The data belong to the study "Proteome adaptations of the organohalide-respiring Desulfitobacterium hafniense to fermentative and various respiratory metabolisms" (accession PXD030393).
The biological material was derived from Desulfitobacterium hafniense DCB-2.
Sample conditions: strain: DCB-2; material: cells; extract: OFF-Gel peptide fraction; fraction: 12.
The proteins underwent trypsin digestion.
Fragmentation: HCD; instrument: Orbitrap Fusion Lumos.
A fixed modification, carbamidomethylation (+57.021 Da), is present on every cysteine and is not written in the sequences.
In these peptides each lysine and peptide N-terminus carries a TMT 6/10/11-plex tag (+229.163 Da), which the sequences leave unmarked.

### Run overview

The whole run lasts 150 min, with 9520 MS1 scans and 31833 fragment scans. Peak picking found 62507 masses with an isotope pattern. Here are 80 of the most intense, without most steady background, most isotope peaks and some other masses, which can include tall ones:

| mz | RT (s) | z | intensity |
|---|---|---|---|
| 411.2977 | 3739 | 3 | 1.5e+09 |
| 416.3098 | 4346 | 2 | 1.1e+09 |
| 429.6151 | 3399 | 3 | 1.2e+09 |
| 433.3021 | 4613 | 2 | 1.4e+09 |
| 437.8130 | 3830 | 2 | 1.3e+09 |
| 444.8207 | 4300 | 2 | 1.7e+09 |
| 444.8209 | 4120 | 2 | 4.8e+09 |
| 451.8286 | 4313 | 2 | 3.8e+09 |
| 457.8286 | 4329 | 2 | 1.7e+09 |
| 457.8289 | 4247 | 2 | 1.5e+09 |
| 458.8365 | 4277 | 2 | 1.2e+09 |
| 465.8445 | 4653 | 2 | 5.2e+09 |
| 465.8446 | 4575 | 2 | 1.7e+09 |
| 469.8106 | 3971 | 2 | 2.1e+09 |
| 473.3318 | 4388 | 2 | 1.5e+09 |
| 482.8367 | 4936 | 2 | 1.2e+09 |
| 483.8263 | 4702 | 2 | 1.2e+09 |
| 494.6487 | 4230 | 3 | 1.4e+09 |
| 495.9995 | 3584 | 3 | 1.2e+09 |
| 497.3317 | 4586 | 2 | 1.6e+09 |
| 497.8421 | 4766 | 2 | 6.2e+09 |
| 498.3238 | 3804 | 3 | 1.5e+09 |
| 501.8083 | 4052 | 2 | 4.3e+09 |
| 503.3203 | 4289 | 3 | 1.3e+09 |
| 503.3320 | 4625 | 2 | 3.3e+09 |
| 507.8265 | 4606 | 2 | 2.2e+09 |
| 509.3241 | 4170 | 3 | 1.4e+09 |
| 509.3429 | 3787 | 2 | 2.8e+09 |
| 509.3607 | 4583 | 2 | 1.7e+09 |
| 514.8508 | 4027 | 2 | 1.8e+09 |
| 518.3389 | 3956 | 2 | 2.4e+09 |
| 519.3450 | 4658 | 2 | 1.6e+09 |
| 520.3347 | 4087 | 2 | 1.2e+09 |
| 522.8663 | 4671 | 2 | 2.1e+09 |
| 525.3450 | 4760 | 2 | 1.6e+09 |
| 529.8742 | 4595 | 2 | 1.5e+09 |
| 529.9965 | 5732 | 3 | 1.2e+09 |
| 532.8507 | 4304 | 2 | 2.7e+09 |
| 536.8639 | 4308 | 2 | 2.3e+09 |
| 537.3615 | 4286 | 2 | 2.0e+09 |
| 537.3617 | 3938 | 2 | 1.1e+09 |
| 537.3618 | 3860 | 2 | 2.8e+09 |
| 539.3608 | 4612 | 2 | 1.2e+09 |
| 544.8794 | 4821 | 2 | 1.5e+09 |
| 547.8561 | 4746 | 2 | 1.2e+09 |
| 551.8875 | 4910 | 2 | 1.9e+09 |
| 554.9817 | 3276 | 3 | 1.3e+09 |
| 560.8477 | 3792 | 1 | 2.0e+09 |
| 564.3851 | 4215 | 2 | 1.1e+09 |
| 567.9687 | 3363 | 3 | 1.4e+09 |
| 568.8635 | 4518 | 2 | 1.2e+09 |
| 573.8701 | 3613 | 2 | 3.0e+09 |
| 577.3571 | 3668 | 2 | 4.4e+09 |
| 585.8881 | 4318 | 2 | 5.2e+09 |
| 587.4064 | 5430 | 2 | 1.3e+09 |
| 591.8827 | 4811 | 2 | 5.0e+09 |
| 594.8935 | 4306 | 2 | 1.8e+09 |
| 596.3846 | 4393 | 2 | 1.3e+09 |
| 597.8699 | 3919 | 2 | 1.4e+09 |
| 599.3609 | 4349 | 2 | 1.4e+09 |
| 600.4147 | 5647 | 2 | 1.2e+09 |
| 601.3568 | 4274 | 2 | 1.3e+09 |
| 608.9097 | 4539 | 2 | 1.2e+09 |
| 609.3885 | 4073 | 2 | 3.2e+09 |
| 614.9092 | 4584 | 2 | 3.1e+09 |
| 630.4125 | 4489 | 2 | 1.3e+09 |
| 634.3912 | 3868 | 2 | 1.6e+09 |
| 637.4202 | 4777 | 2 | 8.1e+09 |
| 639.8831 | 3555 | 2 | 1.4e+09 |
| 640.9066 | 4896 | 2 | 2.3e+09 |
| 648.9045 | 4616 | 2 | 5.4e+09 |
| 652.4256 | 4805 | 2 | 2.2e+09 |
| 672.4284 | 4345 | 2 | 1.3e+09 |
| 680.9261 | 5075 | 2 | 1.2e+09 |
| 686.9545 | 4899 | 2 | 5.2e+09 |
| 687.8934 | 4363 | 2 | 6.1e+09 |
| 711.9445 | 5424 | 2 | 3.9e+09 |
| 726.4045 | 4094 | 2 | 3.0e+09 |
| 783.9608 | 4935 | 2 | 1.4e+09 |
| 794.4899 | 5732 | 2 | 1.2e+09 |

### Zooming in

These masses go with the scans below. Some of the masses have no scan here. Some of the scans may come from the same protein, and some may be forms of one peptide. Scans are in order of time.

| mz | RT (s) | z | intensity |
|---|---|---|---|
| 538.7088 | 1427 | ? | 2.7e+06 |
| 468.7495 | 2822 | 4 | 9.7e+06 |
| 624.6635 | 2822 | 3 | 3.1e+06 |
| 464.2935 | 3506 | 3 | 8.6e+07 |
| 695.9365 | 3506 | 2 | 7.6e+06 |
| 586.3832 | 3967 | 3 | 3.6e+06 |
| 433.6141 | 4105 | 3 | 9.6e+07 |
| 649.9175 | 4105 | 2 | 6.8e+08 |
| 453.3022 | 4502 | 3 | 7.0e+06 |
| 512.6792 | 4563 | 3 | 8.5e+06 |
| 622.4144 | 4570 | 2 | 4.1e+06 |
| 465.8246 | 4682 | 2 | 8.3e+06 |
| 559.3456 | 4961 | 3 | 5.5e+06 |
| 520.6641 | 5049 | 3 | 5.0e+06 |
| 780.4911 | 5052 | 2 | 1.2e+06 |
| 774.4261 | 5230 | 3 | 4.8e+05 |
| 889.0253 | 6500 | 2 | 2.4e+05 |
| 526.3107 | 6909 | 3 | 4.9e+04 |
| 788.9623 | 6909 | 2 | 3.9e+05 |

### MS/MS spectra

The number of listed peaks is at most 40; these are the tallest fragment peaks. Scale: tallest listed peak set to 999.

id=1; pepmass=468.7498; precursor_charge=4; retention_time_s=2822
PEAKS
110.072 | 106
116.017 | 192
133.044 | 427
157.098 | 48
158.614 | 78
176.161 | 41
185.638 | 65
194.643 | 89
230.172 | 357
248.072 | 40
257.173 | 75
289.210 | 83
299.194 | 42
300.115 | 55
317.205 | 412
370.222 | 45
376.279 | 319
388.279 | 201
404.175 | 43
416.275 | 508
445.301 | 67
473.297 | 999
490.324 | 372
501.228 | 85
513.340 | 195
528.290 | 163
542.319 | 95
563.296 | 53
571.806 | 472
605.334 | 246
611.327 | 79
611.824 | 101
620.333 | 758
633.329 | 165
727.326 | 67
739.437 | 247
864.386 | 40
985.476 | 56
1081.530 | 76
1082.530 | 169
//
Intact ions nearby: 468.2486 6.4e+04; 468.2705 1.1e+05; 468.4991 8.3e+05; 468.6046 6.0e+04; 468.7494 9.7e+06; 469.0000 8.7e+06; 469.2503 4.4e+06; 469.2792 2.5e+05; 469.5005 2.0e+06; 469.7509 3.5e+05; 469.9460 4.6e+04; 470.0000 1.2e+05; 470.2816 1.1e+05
Best candidate: SVGCPSCRPEHK
Confidence: near certain
From: Histidine--tRNA ligase (hisS, B8FQR7)
Explained peaks: 473.297 b_3, 620.333 y_8^2, 416.275 b_2, 571.806 y_7^2, 133.044 imm. C(cam), 317.205 b_1, 230.172 cleaved tag, 376.279 y_1, 739.437 y_4, 605.334 a_4, 388.279 a_2, 513.340 y_2, 633.329 b_4, 528.290 y_6^2, 110.072 imm. H, 611.824 y_8-NH3^2, 501.228 int PSCR, 289.210 a_1, 611.327 y_8-H2O^2, 257.173 y_2^2, 445.301 a_3, 727.326 int PSCRPE, 563.296 y_7-NH3^2, 157.098 int VG, 370.222 y_4^2, 404.175 int SCR, 248.072 int SC

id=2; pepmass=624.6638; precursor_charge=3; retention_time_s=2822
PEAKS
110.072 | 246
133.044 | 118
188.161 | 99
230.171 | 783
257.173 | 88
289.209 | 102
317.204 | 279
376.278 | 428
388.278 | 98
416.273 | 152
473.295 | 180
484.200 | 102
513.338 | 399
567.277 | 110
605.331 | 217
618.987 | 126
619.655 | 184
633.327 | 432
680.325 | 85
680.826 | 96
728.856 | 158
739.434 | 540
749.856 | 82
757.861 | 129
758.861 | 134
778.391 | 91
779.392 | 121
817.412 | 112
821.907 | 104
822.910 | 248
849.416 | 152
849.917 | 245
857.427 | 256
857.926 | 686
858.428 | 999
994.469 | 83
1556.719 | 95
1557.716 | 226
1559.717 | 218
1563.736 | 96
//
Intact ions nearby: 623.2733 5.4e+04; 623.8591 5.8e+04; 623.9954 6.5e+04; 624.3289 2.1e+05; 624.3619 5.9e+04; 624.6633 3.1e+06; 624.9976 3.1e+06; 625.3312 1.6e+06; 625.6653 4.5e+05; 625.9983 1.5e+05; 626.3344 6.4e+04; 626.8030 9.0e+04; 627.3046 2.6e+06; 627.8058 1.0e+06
Same neutral mass as scan 1, in a different charge state and at about the same time. The peaks in common include that scan's b_1, b_2, b_3, b_4, y_1, y_2, y_2^2 and y_4.
Best candidate: SVGCPSCRPEHK
Confidence: near certain
From: Histidine--tRNA ligase (hisS, B8FQR7)
Explained peaks: 230.171 cleaved tag, 739.434 y_4, 633.327 b_4, 376.278 y_1, 513.338 y_2, 317.204 b_1, 110.072 imm. H, 605.331 a_4, 473.295 b_3, 728.856 y_10^2, 416.273 b_2, 618.987 p-NH3^3, 133.044 imm. C(cam), 817.412 b_6, 567.277 b_8^2, 289.209 a_1, 388.278 a_2, 680.826 b_10^2 iso1, 778.391 y_11^2, 257.173 y_2^2, 680.325 b_10^2

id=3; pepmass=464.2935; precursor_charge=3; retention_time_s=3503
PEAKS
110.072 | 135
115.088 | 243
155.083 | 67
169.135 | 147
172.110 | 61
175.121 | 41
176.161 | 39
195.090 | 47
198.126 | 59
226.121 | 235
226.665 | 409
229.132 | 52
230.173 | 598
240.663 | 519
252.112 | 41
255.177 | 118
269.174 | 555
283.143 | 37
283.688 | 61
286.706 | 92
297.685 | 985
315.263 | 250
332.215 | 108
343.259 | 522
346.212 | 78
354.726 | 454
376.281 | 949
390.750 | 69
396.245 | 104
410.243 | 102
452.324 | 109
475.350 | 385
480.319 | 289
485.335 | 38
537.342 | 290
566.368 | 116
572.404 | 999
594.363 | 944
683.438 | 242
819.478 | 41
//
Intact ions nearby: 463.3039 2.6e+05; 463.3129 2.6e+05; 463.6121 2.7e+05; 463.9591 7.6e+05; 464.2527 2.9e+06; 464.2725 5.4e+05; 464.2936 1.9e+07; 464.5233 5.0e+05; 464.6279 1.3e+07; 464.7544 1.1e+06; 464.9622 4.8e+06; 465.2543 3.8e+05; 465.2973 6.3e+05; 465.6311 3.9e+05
Best candidate: LHGGPQPVK
Confidence: near certain
From: Histidine--tRNA ligase (hisS, B8FQR7)
Explained peaks: 572.404 y_3, 297.685 b_4^2, 376.281 y_1, 594.363 b_4, 230.173 cleaved tag, 269.174 b_3^2, 343.259 b_1, 240.663 b_2^2, 475.350 y_2, 537.342 b_3, 480.319 b_2, 315.263 a_1, 683.438 y_4-NH3, 226.121 int PQ, 110.072 imm. H, 566.368 a_4, 452.324 a_2, 410.243 b_6^2, 286.706 y_3^2, 346.212 b_5^2, 390.750 y_5-NH3^2, 155.083 int GP, 198.126 int PQ-CO, 195.090 int HG, 252.112 int HGG, 819.478 b_6, 283.143 int GPQ

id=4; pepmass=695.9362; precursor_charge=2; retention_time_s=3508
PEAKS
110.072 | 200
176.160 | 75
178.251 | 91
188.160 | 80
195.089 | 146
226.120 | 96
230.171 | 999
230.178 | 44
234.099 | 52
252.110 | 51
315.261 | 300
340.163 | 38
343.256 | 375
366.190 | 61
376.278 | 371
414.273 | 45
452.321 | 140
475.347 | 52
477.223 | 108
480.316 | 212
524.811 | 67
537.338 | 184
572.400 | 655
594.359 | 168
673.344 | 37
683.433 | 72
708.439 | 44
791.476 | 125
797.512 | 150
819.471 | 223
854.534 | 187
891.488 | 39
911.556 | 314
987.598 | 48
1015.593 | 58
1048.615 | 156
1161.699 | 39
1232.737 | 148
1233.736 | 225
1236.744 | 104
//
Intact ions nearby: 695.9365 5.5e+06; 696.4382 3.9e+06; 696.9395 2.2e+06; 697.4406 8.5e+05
The same neutral mass as scan 3, at another charge and at about the same time. The peaks in common include that scan's b_1, b_2, b_3, b_4, b_6, y_1, y_2 and y_3.
Best candidate: LHGGPQPVK
Confidence: near certain
From: Histidine--tRNA ligase (hisS, B8FQR7)
Explained peaks: 230.171 cleaved tag, 572.400 y_3, 343.256 b_1, 376.278 y_1, 911.556 y_7, 315.261 a_1, 819.471 b_6, 480.316 b_2, 110.072 imm. H, 854.534 y_6, 537.338 b_3, 594.359 b_4, 1048.615 y_8, 797.512 y_5, 195.089 int HG, 452.321 a_2, 791.476 a_6, 226.120 int PQ, 683.433 y_4-NH3, 524.811 y_8^2, 1015.593 b_8, 475.347 y_2, 252.110 int HGG, 987.598 a_8, 340.163 int GGPQ

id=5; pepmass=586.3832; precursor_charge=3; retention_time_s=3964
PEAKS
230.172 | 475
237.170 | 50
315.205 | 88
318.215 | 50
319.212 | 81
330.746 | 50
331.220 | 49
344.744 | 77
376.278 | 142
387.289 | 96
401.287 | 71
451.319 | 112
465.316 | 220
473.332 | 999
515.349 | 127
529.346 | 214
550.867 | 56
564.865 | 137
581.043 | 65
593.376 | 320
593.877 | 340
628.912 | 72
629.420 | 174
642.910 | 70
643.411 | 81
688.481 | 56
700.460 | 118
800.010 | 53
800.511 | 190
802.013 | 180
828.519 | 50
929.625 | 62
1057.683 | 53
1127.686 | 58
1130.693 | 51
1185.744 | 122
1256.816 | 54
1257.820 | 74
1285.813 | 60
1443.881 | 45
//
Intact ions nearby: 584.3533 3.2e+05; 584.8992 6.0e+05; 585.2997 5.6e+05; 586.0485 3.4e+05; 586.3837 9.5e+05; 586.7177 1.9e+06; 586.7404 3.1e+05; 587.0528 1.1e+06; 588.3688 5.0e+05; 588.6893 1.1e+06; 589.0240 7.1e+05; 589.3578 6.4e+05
Best candidate: TKLQQAGVPK
Confidence: near certain
From: Small ribosomal subunit protein uS3 (rpsC, B8G1X2)
Explained peaks: 473.332 y_2, 230.172 cleaved tag, 593.877 b_7^2 iso1, 593.376 b_7^2, 465.316 b_4^2, 529.346 b_5^2, 629.420 y_4, 376.278 y_1, 564.865 b_6^2, 1185.744 b_7, 700.460 y_5, 643.411 b_8^2 iso1, 344.744 b_2^2, 401.287 b_3^2, 642.910 b_8^2, 929.625 b_4, 688.481 b_2, 1057.683 b_5, 237.170 y_2^2, 828.519 y_6, 331.220 b_1

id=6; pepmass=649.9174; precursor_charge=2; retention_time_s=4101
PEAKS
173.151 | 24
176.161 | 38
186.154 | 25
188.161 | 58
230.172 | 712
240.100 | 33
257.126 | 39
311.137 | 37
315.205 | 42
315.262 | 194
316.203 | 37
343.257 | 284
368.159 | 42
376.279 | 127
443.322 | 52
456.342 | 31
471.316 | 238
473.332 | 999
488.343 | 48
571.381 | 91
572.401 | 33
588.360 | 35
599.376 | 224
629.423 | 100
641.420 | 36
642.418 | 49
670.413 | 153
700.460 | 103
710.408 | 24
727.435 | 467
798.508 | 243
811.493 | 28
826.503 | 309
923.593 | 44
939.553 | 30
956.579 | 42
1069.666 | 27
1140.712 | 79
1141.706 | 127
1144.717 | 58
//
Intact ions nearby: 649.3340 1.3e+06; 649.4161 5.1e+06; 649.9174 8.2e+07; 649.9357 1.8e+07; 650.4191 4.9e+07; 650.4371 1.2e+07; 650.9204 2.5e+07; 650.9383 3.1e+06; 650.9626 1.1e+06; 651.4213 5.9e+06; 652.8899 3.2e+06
Compared with scan 5, the neutral mass is about 458.31 Da lighter. The peaks in common include scan 5's y_1, y_2, y_4 and y_5. Shifted by that mass: scan 5's b_4 to 471.316 (b_2 here), b_5 to 599.376 (b_3 here), b_7 to 727.435 (b_5 here).
Best candidate: LQQAGVPK
Confidence: near certain
From: Small ribosomal subunit protein uS3 (rpsC, B8G1X2)
Explained peaks: 473.332 y_2, 230.172 cleaved tag, 727.435 b_5, 826.503 b_6, 343.257 b_1, 798.508 a_6, 471.316 b_2, 599.376 b_3, 315.262 a_1, 670.413 b_4, 376.279 y_1, 700.460 y_5, 629.423 y_4, 571.381 a_3, 443.322 a_2, 642.418 a_4, 956.579 y_7, 257.126 int QQ, 572.401 y_3, 939.553 y_7-NH3, 811.493 y_6-NH3, 710.408 b_5-NH3

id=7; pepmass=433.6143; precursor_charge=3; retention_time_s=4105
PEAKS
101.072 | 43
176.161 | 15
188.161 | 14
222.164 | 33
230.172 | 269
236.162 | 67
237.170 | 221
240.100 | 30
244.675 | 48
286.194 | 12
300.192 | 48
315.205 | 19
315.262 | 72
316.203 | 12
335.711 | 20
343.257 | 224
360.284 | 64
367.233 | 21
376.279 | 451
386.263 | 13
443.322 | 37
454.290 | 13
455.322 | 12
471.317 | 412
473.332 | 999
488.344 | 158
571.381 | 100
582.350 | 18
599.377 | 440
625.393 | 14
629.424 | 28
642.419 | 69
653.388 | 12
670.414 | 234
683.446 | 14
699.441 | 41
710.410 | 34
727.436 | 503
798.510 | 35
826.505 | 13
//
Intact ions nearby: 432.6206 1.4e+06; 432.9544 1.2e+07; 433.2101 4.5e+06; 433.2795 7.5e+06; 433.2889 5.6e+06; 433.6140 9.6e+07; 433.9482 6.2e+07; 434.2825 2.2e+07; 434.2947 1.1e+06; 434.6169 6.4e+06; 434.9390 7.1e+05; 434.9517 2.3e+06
The same neutral mass as scan 6, at another charge and at about the same time. Recurring here: scan 6's b_2, b_3, b_4, b_5, b_6, y_1, y_2 and y_4.
Best candidate: LQQAGVPK
Confidence: near certain
From: Small ribosomal subunit protein uS3 (rpsC, B8G1X2)
Explained peaks: 473.332 y_2, 727.436 b_5, 376.279 y_1, 599.377 b_3, 471.317 b_2, 230.172 cleaved tag, 670.414 b_4, 343.257 b_1, 237.170 y_2^2, 571.381 a_3, 315.262 a_1, 642.419 a_4, 101.072 imm. Q, 699.441 a_5, 443.322 a_2, 798.510 a_6, 710.410 b_5-NH3, 629.424 y_4, 582.350 b_3-NH3, 826.505 b_6, 454.290 b_2-NH3, 653.388 b_4-NH3, 455.322 y_2-H2O

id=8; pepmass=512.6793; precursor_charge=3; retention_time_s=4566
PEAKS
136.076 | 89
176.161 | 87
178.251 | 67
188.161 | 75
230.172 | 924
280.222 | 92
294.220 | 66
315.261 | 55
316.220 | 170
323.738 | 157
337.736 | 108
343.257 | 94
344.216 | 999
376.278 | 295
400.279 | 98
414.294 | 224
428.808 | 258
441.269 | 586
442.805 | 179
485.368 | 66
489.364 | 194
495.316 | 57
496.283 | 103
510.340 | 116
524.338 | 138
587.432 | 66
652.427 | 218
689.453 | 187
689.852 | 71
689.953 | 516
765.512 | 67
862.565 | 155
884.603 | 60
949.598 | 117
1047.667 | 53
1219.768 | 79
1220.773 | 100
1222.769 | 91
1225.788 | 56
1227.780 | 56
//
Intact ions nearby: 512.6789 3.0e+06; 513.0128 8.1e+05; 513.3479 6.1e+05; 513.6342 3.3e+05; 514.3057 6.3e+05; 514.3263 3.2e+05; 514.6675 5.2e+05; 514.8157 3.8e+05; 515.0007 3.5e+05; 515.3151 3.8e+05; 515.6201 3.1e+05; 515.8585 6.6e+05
Best candidate: KSPLYLK
Confidence: near certain
From: Transcriptional regulator, XRE family (Dhaf_4441, B8FVP4)
Explained peaks: 230.172 cleaved tag, 376.278 y_1, 652.427 y_3, 489.364 y_2, 442.805 b_4^2, 862.565 y_5, 524.338 b_5^2, 949.598 y_6, 337.736 b_2^2, 136.076 imm. Y, 765.512 y_4, 587.432 b_1, 294.220 b_1^2, 884.603 b_4, 1047.667 b_5

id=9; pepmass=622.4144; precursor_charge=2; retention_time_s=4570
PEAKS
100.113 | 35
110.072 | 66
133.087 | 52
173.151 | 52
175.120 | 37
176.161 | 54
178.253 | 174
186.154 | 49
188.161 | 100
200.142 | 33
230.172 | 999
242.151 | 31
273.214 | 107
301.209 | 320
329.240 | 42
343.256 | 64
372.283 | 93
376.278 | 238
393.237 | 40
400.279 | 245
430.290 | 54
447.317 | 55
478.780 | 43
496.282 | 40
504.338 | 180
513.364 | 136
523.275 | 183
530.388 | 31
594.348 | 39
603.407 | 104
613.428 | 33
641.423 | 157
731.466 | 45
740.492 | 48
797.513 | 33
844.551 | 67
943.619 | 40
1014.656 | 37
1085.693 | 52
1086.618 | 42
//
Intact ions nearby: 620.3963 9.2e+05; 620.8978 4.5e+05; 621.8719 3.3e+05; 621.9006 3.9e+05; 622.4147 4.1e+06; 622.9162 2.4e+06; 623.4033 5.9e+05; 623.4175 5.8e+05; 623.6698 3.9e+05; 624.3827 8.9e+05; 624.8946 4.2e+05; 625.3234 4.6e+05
Best candidate: AVLQVGAK
Confidence: near certain
From: Stage 0 sporulation protein A homolog (Dhaf_1194, B8G137)
Explained peaks: 230.172 cleaved tag, 301.209 b_1, 400.279 b_2, 376.278 y_1, 504.338 y_3, 641.423 b_4, 513.364 b_3, 273.214 a_1, 603.407 y_4, 372.283 a_2, 844.551 y_6, 447.317 y_2, 430.290 y_2-NH3, 740.492 b_5, 731.466 y_5, 943.619 y_7, 797.513 b_6, 613.428 a_4, 242.151 int LQ

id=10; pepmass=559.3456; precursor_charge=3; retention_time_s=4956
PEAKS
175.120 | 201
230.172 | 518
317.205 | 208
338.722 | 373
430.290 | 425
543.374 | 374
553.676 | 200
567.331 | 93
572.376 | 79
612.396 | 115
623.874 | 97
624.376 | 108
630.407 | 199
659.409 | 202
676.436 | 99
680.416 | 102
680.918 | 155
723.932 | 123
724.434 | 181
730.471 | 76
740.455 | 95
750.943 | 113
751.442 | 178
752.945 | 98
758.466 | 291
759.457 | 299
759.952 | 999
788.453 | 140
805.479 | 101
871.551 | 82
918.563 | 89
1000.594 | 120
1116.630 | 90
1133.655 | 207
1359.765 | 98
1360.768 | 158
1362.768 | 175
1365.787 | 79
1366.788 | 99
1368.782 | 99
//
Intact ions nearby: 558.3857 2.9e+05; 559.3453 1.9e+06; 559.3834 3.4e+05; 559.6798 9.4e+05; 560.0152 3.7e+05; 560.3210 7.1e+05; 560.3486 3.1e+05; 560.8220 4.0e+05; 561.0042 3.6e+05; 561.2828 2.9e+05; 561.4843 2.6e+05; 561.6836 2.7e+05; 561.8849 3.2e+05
Best candidate: SLISQLESGKR
Confidence: near certain
From: Transcriptional regulator, XRE family (Dhaf_4441, B8FVP4)
Explained peaks: 230.172 cleaved tag, 430.290 b_2, 543.374 b_3, 338.722 y_4^2, 758.466 b_5, 317.205 b_1, 1133.655 y_8, 659.409 y_4-NH3, 175.120 y_1, 630.407 b_4, 680.918 y_10^2 iso1, 788.453 y_5-NH3, 1000.594 b_7, 612.396 b_4-H2O, 624.376 y_9^2 iso1, 680.416 y_10^2, 805.479 y_5, 676.436 y_4, 623.874 y_9^2, 740.455 b_5-H2O, 567.331 y_8^2, 1116.630 y_8-NH3, 918.563 y_6, 871.551 b_6, 572.376 y_3-NH3, 730.471 a_5

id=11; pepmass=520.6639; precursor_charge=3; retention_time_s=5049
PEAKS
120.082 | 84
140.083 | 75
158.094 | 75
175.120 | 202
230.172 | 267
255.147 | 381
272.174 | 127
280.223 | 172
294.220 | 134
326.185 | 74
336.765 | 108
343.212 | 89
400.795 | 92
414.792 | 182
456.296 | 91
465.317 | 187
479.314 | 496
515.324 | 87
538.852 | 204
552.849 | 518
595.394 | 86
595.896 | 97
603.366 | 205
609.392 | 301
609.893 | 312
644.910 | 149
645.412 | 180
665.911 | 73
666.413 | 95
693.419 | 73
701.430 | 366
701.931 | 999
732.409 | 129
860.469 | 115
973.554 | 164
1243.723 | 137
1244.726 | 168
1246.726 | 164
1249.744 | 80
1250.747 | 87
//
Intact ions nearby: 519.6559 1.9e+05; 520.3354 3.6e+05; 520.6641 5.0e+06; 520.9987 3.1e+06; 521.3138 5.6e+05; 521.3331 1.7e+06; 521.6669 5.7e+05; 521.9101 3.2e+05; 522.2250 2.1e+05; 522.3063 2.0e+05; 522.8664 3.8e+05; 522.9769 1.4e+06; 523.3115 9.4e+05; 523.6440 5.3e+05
Best candidate: KLQEFLAPR
Confidence: near certain
From: Histidine--tRNA ligase (hisS, B8FQR7)
Explained peaks: 552.849 b_5^2, 479.314 b_4^2, 255.147 y_2-NH3, 609.893 b_6^2 iso1, 609.392 b_6^2, 230.172 cleaved tag, 603.366 y_5, 175.120 y_1, 414.792 b_3^2, 645.412 b_7^2 iso1, 973.554 y_8, 644.910 b_7^2, 294.220 b_1^2, 732.409 y_6, 272.174 y_2, 860.469 y_7, 456.296 y_4, 343.212 y_3, 120.082 imm. F, 158.094 y_1-NH3, 326.185 y_3-NH3

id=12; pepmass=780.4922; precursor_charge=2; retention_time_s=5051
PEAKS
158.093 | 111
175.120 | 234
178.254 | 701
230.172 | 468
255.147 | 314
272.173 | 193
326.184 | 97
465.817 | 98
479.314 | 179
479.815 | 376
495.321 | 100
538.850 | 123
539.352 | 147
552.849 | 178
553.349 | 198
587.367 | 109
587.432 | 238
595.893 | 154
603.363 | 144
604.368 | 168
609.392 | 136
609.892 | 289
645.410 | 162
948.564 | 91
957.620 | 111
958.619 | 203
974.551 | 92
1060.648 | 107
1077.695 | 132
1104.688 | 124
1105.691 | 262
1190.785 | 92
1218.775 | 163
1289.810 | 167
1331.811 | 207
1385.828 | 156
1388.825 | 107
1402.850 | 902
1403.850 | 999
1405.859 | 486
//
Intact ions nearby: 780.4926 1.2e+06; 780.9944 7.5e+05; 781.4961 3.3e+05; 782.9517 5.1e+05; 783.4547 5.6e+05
The same neutral mass as scan 11, in a different charge state and at about the same time. Recurring here: that scan's b_4^2, b_5^2, b_6^2, y_1, y_2 and y_5.
Best candidate: KLQEFLAPR
Confidence: near certain
From: Histidine--tRNA ligase (hisS, B8FQR7)
Explained peaks: 230.172 cleaved tag, 255.147 y_2-NH3, 587.432 b_1, 175.120 y_1, 553.349 b_5^2 iso1, 272.173 y_2, 479.314 b_4^2, 552.849 b_5^2, 603.363 y_5, 609.392 b_6^2, 1104.688 b_5, 957.620 b_4, 158.093 y_1-NH3, 326.184 y_3-NH3

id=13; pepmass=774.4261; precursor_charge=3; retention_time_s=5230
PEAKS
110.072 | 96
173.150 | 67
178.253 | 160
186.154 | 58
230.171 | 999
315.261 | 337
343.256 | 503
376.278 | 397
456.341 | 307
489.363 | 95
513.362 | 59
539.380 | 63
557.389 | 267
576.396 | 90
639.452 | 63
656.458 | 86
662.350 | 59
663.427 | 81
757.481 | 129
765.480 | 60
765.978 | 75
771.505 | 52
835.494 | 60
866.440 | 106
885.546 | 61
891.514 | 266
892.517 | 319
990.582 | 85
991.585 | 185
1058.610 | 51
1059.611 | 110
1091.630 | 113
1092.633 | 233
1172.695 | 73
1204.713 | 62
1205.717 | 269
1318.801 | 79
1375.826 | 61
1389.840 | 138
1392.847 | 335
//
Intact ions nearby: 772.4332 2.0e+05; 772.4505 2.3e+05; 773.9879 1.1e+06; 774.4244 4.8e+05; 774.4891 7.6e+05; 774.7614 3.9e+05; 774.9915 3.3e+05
Best candidate: GNFNFGPTISHYPAAAAK
Confidence: toss-up
From: Probable butyrate:acetyl-CoA coenzyme A-transferase (Dhaf_4529, B8FWN2), if the peptide is right
Explained peaks: 230.171 cleaved tag, 376.278 y_1, 757.481 y_6, 866.440 b_6, 110.072 imm. H, 662.350 b_4

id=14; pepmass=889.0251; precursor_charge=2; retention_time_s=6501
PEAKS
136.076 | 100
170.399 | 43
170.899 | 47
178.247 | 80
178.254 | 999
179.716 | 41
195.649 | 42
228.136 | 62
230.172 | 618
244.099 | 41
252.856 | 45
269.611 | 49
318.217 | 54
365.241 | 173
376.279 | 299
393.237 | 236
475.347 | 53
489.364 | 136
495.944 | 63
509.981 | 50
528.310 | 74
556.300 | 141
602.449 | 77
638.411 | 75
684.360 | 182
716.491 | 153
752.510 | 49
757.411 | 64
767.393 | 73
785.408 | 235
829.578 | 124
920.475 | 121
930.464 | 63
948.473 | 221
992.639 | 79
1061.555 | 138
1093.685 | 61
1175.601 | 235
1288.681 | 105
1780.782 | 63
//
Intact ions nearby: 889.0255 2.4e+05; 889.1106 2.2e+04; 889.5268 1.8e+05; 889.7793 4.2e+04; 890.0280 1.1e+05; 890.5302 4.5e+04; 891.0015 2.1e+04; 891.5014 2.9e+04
Best candidate: YYQTYLNILK
Confidence: near certain
From: UPF0597 protein DSY1109 (DSY1109, Q24YJ4)
Explained peaks: 230.172 cleaved tag, 376.279 y_1, 393.237 b_1, 1175.601 b_7, 785.408 b_4, 948.473 b_5, 684.360 b_3, 365.241 a_1, 716.491 y_4, 556.300 b_2, 1061.555 b_6, 489.364 y_2, 829.578 y_5, 920.475 a_5, 1288.681 b_8, 136.076 imm. Y, 992.639 y_6, 602.449 y_3, 528.310 a_2, 767.393 b_4-H2O, 757.411 a_4, 930.464 b_5-H2O, 228.136 int LN, 1093.685 y_7

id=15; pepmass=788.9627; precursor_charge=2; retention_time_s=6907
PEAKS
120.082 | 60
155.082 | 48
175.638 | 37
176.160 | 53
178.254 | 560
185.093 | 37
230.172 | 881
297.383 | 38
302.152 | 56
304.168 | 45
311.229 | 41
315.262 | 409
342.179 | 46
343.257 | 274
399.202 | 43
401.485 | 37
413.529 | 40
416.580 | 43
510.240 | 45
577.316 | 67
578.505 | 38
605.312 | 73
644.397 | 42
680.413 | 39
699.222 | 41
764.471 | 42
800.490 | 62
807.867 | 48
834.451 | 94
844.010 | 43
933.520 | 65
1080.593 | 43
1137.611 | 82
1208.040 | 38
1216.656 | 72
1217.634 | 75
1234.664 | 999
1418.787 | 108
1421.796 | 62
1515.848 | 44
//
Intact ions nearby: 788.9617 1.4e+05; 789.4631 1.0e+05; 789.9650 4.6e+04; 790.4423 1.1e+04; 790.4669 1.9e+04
Best candidate: IPGFVGFITGPSR
Confidence: near certain
From: LUD domain-containing protein (Dhaf_3084, B8G046)
Explained peaks: 1234.664 y_12, 230.172 cleaved tag, 315.262 a_1, 343.257 b_1, 834.451 y_8, 1137.611 y_11, 1217.634 y_12-NH3, 605.312 int PGFVGF, 1216.656 y_12-H2O, 933.520 y_9, 800.490 b_6, 120.082 imm. F, 302.152 int PGF, 155.082 int PG, 342.179 y_3-NH3, 304.168 int GFV, 1080.593 y_10, 399.202 y_4-NH3, 644.397 b_4, 185.093 int PS

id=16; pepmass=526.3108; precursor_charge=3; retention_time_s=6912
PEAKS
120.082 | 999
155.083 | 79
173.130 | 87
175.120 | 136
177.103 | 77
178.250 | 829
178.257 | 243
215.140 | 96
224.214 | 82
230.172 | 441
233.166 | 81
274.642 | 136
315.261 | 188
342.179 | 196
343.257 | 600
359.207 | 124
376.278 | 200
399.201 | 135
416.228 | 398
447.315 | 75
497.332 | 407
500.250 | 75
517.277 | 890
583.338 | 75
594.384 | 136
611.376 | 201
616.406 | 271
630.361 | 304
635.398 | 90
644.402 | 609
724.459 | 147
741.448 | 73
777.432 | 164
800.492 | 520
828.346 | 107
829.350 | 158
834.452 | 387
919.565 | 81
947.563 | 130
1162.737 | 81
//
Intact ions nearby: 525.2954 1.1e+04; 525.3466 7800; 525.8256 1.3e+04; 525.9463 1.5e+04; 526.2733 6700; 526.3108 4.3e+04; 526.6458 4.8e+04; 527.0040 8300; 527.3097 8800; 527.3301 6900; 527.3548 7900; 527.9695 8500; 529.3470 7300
The same neutral mass as scan 15, at another charge and at about the same time. Recurring here: scan 15's b_1, b_4, b_6 and y_8.
Best candidate: IPGFVGFITGPSR
Confidence: near certain
From: LUD domain-containing protein (Dhaf_3084, B8G046)
Explained peaks: 120.082 imm. F, 517.277 y_5, 644.402 b_4, 343.257 b_1, 800.492 b_6, 230.172 cleaved tag, 497.332 b_3, 416.228 y_4, 834.452 y_8, 630.361 y_6, 616.406 a_4, 342.179 y_3-NH3, 315.261 a_1, 777.432 y_7, 175.120 y_1, 399.201 y_4-NH3, 947.563 b_7, 359.207 y_3, 215.140 int IT, 919.565 a_7, 155.083 int PG, 500.250 y_5-NH3

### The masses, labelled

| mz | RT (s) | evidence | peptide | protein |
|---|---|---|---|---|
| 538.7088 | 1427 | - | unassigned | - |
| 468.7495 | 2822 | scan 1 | SVGCPSCRPEHK | hisS |
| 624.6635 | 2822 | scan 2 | SVGCPSCRPEHK | hisS |
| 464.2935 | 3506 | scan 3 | LHGGPQPVK | hisS |
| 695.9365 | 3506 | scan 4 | LHGGPQPVK | hisS |
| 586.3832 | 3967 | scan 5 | TKLQQAGVPK | rpsC |
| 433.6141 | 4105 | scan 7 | LQQAGVPK | rpsC |
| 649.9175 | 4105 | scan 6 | LQQAGVPK | rpsC |
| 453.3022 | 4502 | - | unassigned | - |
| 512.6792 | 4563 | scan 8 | KSPLYLK | Transcriptional regulator, XRE family (B8FVP4) |
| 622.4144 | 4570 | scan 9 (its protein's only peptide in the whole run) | AVLQVGAK | Stage 0 sporulation protein A homolog (B8G137) (rests on one peptide) |
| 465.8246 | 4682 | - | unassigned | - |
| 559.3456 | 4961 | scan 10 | SLISQLESGKR | Transcriptional regulator, XRE family (B8FVP4) |
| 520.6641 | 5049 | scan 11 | KLQEFLAPR | hisS |
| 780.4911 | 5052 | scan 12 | KLQEFLAPR | hisS |
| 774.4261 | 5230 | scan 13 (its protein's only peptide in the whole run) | GNFNFGPTISHYPAAAAK (uncertain) | Probable butyrate:acetyl-CoA coenzyme A-transferase (B8FWN2), if the peptide is right (rests on one peptide) |
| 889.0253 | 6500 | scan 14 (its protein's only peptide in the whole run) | YYQTYLNILK | DSY1109 (rests on one peptide) |
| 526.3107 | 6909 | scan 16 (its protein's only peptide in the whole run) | IPGFVGFITGPSR | LUD domain-containing protein (B8G046) (rests on one peptide) |
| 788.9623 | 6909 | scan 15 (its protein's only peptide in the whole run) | IPGFVGFITGPSR | LUD domain-containing protein (B8G046) (rests on one peptide) |

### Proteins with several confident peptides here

- Scans 1, 2, 3, 4, 11 and 12: 3 peptides of Histidine--tRNA ligase (hisS, B8FQR7). These scans cover residues 95-103, 165-176 and 178-186 of its 424 residues.
- Scans 5, 6 and 7: 2 peptides of Small ribosomal subunit protein uS3 (rpsC, B8G1X2). These scans cover residues 44-53 of its 219 residues.
- Scans 8 and 10: 2 peptides of Transcriptional regulator, XRE family (Dhaf_4441, B8FVP4). These scans cover residues 31-41 and 82-88 of its 123 residues.